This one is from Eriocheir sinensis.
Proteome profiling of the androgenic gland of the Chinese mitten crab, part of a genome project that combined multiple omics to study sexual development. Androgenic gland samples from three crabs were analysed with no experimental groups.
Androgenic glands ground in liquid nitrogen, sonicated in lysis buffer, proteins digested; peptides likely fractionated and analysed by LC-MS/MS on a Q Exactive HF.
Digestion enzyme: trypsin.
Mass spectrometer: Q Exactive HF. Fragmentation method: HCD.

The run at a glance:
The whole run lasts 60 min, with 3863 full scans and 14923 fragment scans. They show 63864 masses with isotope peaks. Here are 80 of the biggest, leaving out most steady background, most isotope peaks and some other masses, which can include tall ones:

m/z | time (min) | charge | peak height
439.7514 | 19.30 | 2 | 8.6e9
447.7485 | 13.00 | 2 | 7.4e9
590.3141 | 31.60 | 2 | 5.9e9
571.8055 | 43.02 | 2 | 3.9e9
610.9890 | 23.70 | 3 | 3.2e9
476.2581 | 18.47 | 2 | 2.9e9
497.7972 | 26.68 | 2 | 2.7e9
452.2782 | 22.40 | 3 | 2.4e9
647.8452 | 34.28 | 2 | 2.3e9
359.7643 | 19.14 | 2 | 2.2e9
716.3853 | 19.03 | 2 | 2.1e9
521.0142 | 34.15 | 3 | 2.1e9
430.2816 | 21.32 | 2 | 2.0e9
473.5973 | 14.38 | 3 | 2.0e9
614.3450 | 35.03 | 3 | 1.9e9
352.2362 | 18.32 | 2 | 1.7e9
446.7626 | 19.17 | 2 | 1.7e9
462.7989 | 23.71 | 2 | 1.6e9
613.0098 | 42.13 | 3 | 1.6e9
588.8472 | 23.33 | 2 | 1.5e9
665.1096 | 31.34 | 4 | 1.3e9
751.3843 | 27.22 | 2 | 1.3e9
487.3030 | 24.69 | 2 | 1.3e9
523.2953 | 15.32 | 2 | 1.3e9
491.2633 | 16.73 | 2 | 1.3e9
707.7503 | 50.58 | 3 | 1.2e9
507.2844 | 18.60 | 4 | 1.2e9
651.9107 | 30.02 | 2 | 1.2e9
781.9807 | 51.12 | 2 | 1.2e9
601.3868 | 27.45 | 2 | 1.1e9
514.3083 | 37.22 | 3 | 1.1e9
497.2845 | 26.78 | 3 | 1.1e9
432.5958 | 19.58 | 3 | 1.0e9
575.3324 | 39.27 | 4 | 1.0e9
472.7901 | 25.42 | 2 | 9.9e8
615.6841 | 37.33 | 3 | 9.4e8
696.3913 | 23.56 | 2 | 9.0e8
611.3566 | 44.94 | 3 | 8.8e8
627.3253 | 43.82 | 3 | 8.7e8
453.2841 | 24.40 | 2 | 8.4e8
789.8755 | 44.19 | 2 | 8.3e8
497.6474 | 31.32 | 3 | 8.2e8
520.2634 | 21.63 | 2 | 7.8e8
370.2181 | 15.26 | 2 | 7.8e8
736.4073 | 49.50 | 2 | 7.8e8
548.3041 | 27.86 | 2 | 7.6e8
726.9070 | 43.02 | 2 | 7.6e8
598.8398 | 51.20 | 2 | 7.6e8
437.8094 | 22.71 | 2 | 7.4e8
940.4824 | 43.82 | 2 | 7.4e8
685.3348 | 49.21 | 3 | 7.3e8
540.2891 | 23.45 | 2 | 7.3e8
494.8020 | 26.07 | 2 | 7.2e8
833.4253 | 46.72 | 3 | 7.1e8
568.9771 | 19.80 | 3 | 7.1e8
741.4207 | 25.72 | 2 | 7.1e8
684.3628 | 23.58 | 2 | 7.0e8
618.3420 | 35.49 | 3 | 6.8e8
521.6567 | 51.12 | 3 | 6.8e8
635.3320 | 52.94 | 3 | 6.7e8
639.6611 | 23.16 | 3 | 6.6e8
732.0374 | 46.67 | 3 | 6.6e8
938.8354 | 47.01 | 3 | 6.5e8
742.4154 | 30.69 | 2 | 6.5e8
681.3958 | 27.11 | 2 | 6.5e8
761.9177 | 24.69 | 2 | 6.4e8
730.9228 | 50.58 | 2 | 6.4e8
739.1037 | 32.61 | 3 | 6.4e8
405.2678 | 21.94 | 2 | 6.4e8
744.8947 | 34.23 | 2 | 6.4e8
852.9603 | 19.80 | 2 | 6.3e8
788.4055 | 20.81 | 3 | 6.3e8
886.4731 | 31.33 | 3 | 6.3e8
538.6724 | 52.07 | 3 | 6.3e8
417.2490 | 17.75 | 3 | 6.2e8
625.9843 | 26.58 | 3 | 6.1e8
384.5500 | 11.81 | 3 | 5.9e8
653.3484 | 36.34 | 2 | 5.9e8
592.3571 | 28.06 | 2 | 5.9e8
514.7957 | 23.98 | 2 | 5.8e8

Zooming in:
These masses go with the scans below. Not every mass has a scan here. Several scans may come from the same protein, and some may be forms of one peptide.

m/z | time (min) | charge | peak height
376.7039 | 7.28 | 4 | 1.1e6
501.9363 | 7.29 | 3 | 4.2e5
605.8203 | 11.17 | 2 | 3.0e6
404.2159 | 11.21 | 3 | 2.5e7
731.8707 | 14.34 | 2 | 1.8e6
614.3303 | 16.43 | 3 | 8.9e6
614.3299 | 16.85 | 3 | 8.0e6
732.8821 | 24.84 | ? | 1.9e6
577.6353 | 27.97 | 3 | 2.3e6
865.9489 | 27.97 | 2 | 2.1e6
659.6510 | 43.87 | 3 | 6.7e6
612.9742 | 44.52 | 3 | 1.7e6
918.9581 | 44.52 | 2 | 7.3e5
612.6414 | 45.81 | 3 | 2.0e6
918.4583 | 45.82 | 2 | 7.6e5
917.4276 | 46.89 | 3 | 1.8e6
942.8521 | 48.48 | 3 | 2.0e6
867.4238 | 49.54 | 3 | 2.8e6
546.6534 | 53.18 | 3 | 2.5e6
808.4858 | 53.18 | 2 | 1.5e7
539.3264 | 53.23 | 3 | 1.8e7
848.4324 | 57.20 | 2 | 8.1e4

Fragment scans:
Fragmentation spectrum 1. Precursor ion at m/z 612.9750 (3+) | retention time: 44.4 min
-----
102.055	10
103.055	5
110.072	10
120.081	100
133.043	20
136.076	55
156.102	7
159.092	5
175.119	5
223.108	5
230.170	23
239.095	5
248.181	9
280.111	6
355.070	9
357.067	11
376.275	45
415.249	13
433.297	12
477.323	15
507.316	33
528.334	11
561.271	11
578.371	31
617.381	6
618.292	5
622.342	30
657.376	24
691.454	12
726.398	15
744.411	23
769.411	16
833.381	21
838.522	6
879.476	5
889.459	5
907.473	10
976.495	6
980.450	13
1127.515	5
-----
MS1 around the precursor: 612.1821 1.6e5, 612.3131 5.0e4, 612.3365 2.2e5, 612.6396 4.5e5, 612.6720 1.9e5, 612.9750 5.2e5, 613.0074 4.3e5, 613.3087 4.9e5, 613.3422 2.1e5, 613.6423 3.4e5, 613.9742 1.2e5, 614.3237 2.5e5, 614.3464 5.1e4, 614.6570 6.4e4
Sequence: [+229.1629]-NALESYC[+57.0215]FN[+0.9840]MK[+229.1629] at M+1 - 0.90
Protein: Heat shock 70 kDa protein cognate 4 (HSP70, B5AMI7, Eriocheir sinensis)
Fragment matches:
immonium E	102.055
immonium F	120.081
immonium C(cam)	133.043
immonium Y	136.076
intact tag	230.170
y1	376.275
b2	415.249
y2	507.316
b3	528.334
y3	622.342
b4	657.376
b5-H2O	726.398
b5	744.411
y4	769.411
a6	879.476
b6-H2O	889.459
b6	907.473

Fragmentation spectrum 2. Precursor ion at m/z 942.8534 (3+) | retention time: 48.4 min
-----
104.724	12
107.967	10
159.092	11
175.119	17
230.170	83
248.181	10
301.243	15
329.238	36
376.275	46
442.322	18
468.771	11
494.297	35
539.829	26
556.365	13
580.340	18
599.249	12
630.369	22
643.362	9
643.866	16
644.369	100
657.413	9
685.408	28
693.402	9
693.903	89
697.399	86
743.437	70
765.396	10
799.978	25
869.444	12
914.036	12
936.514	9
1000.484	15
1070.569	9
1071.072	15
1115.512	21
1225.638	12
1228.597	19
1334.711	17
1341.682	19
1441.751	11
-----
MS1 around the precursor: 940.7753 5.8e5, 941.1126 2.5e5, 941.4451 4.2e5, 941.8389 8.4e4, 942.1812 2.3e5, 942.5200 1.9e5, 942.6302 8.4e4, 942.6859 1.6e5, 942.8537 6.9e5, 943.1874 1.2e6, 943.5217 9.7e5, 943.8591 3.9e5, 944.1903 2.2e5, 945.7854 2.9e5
Sequence: [+229.1629]-VINEPTAAALAYGMDK[+229.1629]TEDK[+229.1629] at M+2 - 0.85
Protein: Heat shock protein 70 (HSP70, A0A158SHM0, Eriocheir sinensis)
Fragment matches:
intact tag	230.170
a1	301.243
b1	329.238
y1	376.275
b2	442.322
y5 2+	539.829
b3	556.365
a4	657.413
b4	685.408
prec-NH3 3+	936.514
y16 2+	1070.569
y16 2+ isotope	1071.072

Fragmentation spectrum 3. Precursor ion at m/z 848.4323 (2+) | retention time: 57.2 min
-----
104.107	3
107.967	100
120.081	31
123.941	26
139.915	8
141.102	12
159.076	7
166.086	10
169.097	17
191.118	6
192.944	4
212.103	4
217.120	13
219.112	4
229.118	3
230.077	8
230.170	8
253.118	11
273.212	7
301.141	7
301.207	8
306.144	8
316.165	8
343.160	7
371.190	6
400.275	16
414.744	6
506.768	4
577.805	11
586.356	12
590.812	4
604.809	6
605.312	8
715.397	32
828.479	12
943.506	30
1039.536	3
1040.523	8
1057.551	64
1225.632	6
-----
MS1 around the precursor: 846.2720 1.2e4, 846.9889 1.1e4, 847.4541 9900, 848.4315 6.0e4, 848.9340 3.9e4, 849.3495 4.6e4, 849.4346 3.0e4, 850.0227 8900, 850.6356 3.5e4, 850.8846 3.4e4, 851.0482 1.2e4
Sequence: [+229.1629]-AVWELDNPAFASF - 0.99
Protein: Microsomal glutathione S-transferase 1 (A0A976SHN3, Eriocheir sinensis)
Fragment matches:
immonium F	120.081
int(PA-CO)	141.102
int(AS)	159.076
y1	166.086
int(PA)	169.097
int(AF-CO)	191.118
int(NP)	212.103
int(AF)	219.112
int(LD)	229.118
int(DN)	230.077
intact tag	230.170
y2	253.118
a1	273.212
b1	301.207
y3-H2O	306.144
int(PAF)	316.165
int(LDN)	343.160
b2	400.275
b3	586.356
b4	715.397
b5	828.479
b6	943.506
b7-H2O	1039.536
b7-NH3	1040.523
b7	1057.551
b9	1225.632

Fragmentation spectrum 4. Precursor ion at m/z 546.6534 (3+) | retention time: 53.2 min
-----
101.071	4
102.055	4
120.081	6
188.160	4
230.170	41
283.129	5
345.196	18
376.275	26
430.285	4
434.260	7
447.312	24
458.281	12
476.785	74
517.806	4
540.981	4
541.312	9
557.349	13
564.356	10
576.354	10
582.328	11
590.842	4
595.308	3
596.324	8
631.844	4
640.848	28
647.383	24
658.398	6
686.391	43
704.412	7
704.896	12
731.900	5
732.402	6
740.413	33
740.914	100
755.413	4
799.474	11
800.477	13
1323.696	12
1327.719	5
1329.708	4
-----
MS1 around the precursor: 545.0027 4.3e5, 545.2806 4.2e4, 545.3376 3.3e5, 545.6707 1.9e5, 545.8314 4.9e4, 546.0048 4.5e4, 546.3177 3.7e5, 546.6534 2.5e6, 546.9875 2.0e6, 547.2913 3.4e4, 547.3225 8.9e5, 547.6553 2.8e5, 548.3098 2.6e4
Sequence: unidentified

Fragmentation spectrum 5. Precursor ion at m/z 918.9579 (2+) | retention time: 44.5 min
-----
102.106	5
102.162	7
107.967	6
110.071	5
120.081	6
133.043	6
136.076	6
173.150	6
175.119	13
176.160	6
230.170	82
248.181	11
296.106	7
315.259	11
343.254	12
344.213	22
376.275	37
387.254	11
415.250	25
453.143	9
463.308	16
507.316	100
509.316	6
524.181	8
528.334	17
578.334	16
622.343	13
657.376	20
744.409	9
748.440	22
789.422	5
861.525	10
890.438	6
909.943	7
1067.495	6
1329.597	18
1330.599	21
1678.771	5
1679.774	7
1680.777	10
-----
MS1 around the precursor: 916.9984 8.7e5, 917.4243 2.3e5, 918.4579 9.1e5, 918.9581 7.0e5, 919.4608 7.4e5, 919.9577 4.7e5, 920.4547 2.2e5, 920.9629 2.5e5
Sequence: [+229.1629]-NALESYC[+57.0215]FN[+0.9840]MK[+229.1629] at M+1 - 0.90
Protein: Heat shock 70 kDa protein cognate 4 (HSP70, B5AMI7, Eriocheir sinensis)
Fragment matches:
immonium F	120.081
immonium C(cam)	133.043
immonium Y	136.076
intact tag	230.170
b1	344.213
y1	376.275
a2	387.254
b2	415.250
y2	507.316
b3	528.334
y3	622.343
b4	657.376
b5	744.409
b6-NH3	890.438
prec-NH3 2+	909.943
b7	1067.495
b9	1329.597
b9 isotope	1330.599

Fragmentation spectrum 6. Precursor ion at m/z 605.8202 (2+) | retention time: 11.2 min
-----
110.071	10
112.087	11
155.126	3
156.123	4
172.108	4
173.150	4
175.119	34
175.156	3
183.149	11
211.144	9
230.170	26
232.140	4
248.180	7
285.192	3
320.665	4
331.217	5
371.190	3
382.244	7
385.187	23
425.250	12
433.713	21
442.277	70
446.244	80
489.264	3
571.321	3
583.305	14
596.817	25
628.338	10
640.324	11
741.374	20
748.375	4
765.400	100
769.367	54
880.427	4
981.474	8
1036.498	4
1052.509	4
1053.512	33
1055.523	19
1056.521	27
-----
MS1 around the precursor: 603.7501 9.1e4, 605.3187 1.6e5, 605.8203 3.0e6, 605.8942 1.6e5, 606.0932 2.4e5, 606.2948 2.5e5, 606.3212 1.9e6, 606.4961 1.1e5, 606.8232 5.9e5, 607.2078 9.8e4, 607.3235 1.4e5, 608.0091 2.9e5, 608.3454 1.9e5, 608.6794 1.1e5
Sequence: [+229.1629]-TDHGEPLGR - 0.99
Protein: Heat shock protein 83 (HSP90, C4MX30, Eriocheir sinensis)
Fragment matches:
immonium H	110.071
immonium R-NH3	112.087
y1	175.119
int(PL-CO)	183.149
int(PL)	211.144
intact tag	230.170
y2	232.140
b4 2+	320.665
b1	331.217
b5 2+	385.187
y4-NH3	425.250
b6 2+	433.713
y4	442.277
b2	446.244
y5	571.321
b3	583.305
prec-H2O 2+	596.817
y6	628.338
b4	640.324
a5	741.374
y7-NH3	748.375
y7	765.400
b5	769.367
y8	880.427

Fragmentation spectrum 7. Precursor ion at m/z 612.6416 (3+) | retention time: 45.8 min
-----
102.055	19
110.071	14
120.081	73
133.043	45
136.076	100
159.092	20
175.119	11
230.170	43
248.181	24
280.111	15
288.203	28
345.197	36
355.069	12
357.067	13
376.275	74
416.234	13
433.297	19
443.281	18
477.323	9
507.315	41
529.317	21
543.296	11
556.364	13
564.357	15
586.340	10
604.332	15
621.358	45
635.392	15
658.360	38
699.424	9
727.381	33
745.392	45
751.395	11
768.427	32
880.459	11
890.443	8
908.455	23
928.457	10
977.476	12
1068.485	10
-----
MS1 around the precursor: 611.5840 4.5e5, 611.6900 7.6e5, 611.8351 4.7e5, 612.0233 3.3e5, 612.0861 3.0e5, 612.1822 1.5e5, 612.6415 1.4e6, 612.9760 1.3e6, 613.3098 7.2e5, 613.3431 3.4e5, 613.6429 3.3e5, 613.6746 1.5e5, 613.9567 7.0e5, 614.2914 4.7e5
Sequence: [+229.1629]-N[+0.9840]ALESYC[+57.0215]FNMK[+229.1629] - 0.99
Protein: Heat shock 70 kDa protein cognate 4 (HSP70, B5AMI7, Eriocheir sinensis)
Fragment matches:
immonium E	102.055
immonium F	120.081
immonium C(cam)	133.043
immonium Y	136.076
intact tag	230.170
b1	345.197
y1	376.275
b2	416.234
y2	507.315
b3	529.317
y3-NH3	604.332
y3	621.358
b4	658.360
b5-H2O	727.381
b5	745.392
y4-NH3	751.395
y4	768.427
a6	880.459
b6-H2O	890.443
b6	908.455
y5	928.457
b7	1068.485

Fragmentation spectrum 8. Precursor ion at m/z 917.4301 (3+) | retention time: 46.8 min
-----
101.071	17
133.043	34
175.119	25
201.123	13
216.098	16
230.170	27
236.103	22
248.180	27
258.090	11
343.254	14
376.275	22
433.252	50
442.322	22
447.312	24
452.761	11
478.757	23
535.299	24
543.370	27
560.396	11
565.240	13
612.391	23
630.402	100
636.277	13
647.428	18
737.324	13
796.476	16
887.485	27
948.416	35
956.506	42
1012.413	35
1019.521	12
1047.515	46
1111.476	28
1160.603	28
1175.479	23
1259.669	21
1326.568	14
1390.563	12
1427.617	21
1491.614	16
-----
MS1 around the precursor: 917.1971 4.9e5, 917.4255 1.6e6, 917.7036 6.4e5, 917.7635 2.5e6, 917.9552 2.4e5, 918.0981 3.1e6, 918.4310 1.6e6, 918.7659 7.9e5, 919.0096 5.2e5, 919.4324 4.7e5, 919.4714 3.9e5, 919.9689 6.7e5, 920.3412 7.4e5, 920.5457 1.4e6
Sequence: [+229.1629]-LVTSPC[+57.0215]C[+57.0215]IVTSQYGW[+31.9898]TANM[+15.9949]ER - 0.90
Protein: Heat shock protein 83 (HSP90, C4MX30, Eriocheir sinensis)
Fragment matches:
immonium Q	101.071
immonium C(cam)	133.043
y1	175.119
int(VT)	201.123
int(SQ)	216.098
intact tag	230.170
int(PC[+57.0215])	258.090
b1	343.254
b2	442.322
b3	543.370
y4	565.240
b4-H2O	612.391
b4	630.402
y5	636.277
y6	737.324
b6	887.485
y8-CH4SO	948.416
y8	1012.413
a7	1019.521
b7	1047.515
y9-CH4SO	1111.476
b8	1160.603
y9	1175.479
b9	1259.669
y11-CH4SO	1326.568
y11	1390.563
y12-CH4SO	1427.617
y12	1491.614

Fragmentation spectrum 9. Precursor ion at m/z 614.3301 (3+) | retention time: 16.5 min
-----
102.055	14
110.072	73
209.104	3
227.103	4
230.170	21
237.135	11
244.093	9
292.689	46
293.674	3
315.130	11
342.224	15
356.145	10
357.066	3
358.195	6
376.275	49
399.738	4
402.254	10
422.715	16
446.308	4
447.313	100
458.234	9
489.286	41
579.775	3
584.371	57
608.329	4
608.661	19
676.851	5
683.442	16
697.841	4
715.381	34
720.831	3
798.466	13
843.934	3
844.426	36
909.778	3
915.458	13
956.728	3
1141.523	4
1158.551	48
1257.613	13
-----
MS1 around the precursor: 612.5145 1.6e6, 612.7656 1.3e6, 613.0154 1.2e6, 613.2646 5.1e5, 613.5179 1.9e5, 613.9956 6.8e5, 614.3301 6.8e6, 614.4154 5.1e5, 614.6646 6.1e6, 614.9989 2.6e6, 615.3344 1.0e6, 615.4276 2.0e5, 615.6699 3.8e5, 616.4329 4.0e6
Sequence: [+229.1629]-TASPEQ[+0.9840]AQDVHAK[+229.1629] - 0.99
Protein: Triosephosphate isomerase (E2IQA7, Eriocheir sinensis)
Fragment matches:
immonium E	102.055
immonium H	110.072
int(HA)	209.104
int(PE)	227.103
intact tag	230.170
int(VH)	237.135
int(QD)	244.093
y3 2+	292.689
int(AQD)	315.130
y4 2+	342.224
int(PEQ[+0.9840])	356.145
y1	376.275
y5 2+	399.738
b2	402.254
y2	447.313
b3	489.286
y3	584.371
prec-H2O 3+	608.329
prec-NH3 3+	608.661
y10 2+	676.851
y4	683.442
b11 2+	697.841
b5	715.381
y5	798.466
b6	844.426
b7	915.458
b9-NH3	1141.523
b9	1158.551
b10	1257.613

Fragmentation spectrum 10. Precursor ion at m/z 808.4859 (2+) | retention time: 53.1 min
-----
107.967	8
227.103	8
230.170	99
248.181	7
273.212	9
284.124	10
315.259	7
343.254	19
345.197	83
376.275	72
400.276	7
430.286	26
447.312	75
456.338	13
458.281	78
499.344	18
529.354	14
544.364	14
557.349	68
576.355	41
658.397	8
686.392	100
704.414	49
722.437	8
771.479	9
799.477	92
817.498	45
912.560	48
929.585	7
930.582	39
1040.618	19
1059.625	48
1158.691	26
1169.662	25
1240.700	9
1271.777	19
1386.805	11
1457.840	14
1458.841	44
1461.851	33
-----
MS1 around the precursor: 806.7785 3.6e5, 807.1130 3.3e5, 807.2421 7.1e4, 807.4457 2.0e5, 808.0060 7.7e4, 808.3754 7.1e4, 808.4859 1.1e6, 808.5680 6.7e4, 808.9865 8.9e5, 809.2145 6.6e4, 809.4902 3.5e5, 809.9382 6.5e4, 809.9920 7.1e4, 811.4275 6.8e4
Sequence: [+229.1629]-DLVELLQEAK[+229.1629] - 0.99
Protein: RNA helicase (A0A2H4DJZ2, Eriocheir sinensis)
Fragment matches:
intact tag	230.170
b1	345.197
y1	376.275
a2	430.286
y2	447.312
b2	458.281
a3	529.354
b3	557.349
y3	576.355
a4	658.397
b4	686.392
y4	704.414
a5	771.479
b5	799.477
y5	817.498
b6	912.560
y6	930.582
b7	1040.618
y7	1059.625
y8	1158.691
b8	1169.662
b9	1240.700
y9	1271.777

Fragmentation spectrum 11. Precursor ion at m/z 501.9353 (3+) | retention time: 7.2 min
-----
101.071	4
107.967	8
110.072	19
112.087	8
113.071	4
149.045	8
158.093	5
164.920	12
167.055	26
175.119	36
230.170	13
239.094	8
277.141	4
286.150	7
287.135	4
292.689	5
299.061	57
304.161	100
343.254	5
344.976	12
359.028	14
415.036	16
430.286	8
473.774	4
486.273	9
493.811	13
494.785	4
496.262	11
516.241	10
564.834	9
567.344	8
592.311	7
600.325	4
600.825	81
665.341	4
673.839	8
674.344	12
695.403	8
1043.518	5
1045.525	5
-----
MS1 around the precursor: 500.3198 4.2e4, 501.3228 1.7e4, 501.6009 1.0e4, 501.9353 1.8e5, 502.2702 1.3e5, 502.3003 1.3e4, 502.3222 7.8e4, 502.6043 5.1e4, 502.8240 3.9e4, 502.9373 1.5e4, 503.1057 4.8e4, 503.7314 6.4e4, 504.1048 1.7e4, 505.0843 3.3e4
Sequence: [+229.1629]-LSHQHRPDER - 0.99
Protein: Myosin essential light chain (I6LKT3, Eriocheir sinensis)
Fragment matches:
immonium Q	101.071
immonium H	110.072
immonium R-NH3	112.087
y1-NH3	158.093
y1	175.119
intact tag	230.170
y2-H2O	286.150
y2-NH3	287.135
y2	304.161
b1	343.254
b2	430.286
b6-NH3 2+	486.273
b6 2+	494.785
prec-NH3 3+	496.262
y4	516.241
b3	567.344
b8-NH3 2+	592.311
b8 2+	600.825
b9 2+	665.341
b4	695.403

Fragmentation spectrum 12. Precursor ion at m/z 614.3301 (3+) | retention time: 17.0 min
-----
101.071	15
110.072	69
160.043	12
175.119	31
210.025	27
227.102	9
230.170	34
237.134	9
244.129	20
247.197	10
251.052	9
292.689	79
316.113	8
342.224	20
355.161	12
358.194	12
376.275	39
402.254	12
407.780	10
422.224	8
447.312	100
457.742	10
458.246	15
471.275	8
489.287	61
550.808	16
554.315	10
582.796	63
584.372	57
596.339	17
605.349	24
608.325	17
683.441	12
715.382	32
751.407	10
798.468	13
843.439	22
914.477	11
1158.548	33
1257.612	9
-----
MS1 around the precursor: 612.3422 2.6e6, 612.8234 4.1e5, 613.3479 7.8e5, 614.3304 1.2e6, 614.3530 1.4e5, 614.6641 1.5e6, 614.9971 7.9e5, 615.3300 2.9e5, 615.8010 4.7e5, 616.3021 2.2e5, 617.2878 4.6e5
The same precursor as scan 9. A modification may sit on another residue here, which would move the fragments between the two sites. Shared peaks include scan 9's b10, y1, y2, y3, y3 2+, y4, y4 2+ and y5.
Sequence: [+229.1629]-TASPEQAQ[+0.9840]DVHAK[+229.1629] - 0.99
Protein: Triosephosphate isomerase (E2IQA7, Eriocheir sinensis)
Fragment matches:
immonium Q	101.071
immonium H	110.072
int(PE)	227.102
intact tag	230.170
int(VH)	237.134
y3 2+	292.689
int(AQ[+0.9840]D)	316.113
y4 2+	342.224
int(PEQ)	355.161
y1	376.275
b2	402.254
y2	447.312
b3-H2O	471.275
b3	489.287
y3	584.372
prec-H2O 3+	608.325
y4	683.441
b5	715.382
y5	798.468
b6	843.439
b7	914.477
b9	1158.548
b10	1257.612

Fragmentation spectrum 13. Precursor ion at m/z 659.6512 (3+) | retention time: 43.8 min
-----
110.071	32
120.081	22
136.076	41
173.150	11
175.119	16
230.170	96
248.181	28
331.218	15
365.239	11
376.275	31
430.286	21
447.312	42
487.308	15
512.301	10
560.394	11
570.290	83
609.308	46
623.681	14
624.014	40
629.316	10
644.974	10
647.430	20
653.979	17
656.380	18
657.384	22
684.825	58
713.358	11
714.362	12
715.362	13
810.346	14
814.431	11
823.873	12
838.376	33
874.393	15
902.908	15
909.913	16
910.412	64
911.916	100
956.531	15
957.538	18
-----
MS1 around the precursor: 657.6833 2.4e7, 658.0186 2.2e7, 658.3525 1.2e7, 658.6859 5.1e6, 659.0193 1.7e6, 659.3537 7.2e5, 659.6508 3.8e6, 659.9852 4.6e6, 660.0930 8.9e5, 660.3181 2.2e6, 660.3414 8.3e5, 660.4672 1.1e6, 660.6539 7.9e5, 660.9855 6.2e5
Sequence: no peptide assigned

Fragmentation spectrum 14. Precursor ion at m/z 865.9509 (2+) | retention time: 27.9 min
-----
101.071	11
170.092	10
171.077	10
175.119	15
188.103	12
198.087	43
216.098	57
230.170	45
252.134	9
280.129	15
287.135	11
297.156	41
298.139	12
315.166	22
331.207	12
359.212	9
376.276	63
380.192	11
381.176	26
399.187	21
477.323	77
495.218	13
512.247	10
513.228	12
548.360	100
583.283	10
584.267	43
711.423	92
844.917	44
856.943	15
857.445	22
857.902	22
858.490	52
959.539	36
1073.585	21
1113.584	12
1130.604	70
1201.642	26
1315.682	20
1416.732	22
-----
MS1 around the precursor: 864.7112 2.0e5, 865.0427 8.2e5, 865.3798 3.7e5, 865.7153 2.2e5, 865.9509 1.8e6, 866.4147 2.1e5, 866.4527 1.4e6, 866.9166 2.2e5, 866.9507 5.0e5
Sequence: QSVTNAGNTFYATK[+229.1629] - 0.99
Protein: Heat shock protein 70 (HSP70, A0A158SHM0, Eriocheir sinensis)
Fragment matches:
a1	101.071
a2	188.103
b2-H2O	198.087
b2	216.098
intact tag	230.170
int(TNA)	287.135
b3-H2O	297.156
b3-NH3	298.139
b3	315.166
y1	376.276
b4-NH3	399.187
y2	477.323
b5-H2O	512.247
b5-NH3	513.228
y3	548.360
b6-H2O	583.283
b6-NH3	584.267
y4	711.423
prec-H2O 2+	856.943
prec-H2O 2+ isotope	857.445
y5	858.490
y6	959.539
y7	1073.585
y8-NH3	1113.584
y8	1130.604
y9	1201.642
y10	1315.682
y11	1416.732

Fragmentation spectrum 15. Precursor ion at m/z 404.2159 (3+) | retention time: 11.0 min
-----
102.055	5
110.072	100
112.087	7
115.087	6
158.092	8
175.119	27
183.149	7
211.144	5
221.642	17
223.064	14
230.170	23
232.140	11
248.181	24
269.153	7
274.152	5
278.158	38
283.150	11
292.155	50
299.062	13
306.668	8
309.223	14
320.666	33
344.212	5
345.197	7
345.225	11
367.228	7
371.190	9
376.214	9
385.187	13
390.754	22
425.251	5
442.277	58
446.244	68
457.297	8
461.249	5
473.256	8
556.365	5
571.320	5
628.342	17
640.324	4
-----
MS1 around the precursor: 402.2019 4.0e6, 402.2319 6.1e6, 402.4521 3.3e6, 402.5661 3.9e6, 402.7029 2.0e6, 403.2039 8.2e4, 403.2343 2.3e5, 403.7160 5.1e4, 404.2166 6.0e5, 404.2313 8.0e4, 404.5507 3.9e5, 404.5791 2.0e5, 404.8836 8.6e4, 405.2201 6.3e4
The same neutral mass as scan 6, at another charge and at about the same time. Shared peaks include scan 6's b4, b4 2+, b5 2+, y1, y2, y4, y5 and y6.
Sequence: [+229.1629]-TDHGEPLGR - 0.99
Protein: Heat shock protein 83 (HSP90, C4MX30, Eriocheir sinensis)
Fragment matches:
immonium E	102.055
immonium H	110.072
immonium R-NH3	112.087
y1-NH3	158.092
y1	175.119
int(PL-CO)	183.149
int(PL)	211.144
y4 2+	221.642
intact tag	230.170
y2	232.140
b3-H2O 2+	283.150
b3 2+	292.155
b4 2+	320.666
y3	345.225
b5 2+	385.187
y4-NH3	425.251
y4	442.277
b2	446.244
y5	571.320
y6	628.342
b4	640.324

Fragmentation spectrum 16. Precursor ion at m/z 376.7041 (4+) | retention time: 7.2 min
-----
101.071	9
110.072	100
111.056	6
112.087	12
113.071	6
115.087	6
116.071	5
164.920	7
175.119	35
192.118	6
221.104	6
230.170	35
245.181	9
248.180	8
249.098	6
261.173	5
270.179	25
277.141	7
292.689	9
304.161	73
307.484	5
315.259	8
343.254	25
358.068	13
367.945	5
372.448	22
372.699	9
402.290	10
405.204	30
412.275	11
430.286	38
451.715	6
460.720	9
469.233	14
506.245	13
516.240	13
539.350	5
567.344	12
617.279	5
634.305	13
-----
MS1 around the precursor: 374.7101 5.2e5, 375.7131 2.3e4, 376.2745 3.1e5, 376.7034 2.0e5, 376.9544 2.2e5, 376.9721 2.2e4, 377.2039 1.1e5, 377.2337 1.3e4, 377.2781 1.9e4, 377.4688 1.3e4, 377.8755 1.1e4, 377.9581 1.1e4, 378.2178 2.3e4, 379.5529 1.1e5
Same neutral mass as scan 11, in a different charge state and at about the same time. Shared peaks include scan 11's b1, b2, b3, y1, y2 and y4.
Sequence: [+229.1629]-LSHQHRPDER - 0.99
Protein: Myosin essential light chain (I6LKT3, Eriocheir sinensis)
Fragment matches:
immonium Q	101.071
immonium H	110.072
immonium R-NH3	112.087
y1	175.119
intact tag	230.170
y2	304.161
a1	315.259
b1	343.254
prec-NH3 4+	372.448
prec-NH3 4+ isotope	372.699
a2	402.290
y6 2+	405.204
b2-H2O	412.275
b2	430.286
y7-NH3 2+	460.720
y7 2+	469.233
int(HRPD)	506.245
y4	516.240
a3	539.350
b3	567.344

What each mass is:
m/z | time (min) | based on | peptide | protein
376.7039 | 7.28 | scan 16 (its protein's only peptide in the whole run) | [+229.1629]-LSHQHRPDER | Myosin essential light chain (I6LKT3) (rests on one peptide)
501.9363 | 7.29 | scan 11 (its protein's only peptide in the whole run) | [+229.1629]-LSHQHRPDER | Myosin essential light chain (I6LKT3) (rests on one peptide)
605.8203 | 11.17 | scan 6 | [+229.1629]-TDHGEPLGR | HSP90
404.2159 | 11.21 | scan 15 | [+229.1629]-TDHGEPLGR | HSP90
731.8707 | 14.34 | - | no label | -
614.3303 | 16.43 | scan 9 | [+229.1629]-TASPEQ[+0.9840]AQDVHAK[+229.1629] | Triosephosphate isomerase (E2IQA7)
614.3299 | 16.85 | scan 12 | [+229.1629]-TASPEQAQ[+0.9840]DVHAK[+229.1629] | Triosephosphate isomerase (E2IQA7)
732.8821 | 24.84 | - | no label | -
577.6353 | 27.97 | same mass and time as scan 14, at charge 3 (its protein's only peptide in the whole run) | QSVTNAGNTFYATK[+229.1629] | HSP70 (rests on one peptide)
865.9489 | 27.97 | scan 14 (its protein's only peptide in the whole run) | QSVTNAGNTFYATK[+229.1629] | HSP70 (rests on one peptide)
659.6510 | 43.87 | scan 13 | no label | -
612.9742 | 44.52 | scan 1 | [+229.1629]-NALESYC[+57.0215]FN[+0.9840]MK[+229.1629] at M+1 | HSP70
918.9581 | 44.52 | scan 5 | [+229.1629]-NALESYC[+57.0215]FN[+0.9840]MK[+229.1629] at M+1 | HSP70
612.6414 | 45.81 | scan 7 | [+229.1629]-N[+0.9840]ALESYC[+57.0215]FNMK[+229.1629] | HSP70
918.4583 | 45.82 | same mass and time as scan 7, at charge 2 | [+229.1629]-N[+0.9840]ALESYC[+57.0215]FNMK[+229.1629] | HSP70
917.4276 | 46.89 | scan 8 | [+229.1629]-LVTSPC[+57.0215]C[+57.0215]IVTSQYGW[+31.9898]TANM[+15.9949]ER | HSP90
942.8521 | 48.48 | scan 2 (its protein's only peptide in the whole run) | [+229.1629]-VINEPTAAALAYGMDK[+229.1629]TEDK[+229.1629] at M+2 | HSP70 (rests on one peptide)
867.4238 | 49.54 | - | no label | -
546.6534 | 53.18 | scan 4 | no label | -
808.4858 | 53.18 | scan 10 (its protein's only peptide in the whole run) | [+229.1629]-DLVELLQEAK[+229.1629] | RNA helicase (A0A2H4DJZ2) (rests on one peptide)
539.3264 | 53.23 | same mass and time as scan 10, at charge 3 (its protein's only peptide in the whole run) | [+229.1629]-DLVELLQEAK[+229.1629] | RNA helicase (A0A2H4DJZ2) (rests on one peptide)
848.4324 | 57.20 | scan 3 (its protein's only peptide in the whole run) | [+229.1629]-AVWELDNPAFASF | Microsomal glutathione S-transferase 1 (A0A976SHN3) (rests on one peptide)

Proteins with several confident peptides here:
- Scans 2 and 14: 2 peptides of Heat shock protein 70 (HSP70, A0A158SHM0, Eriocheir sinensis). These scans cover residues 104-117 and 216-235 of its 677 residues.
- Scans 6, 8 and 15: 2 peptides of Heat shock protein 83 (HSP90, C4MX30, Eriocheir sinensis). These scans cover residues 167-175 and 579-599 of its 718 residues.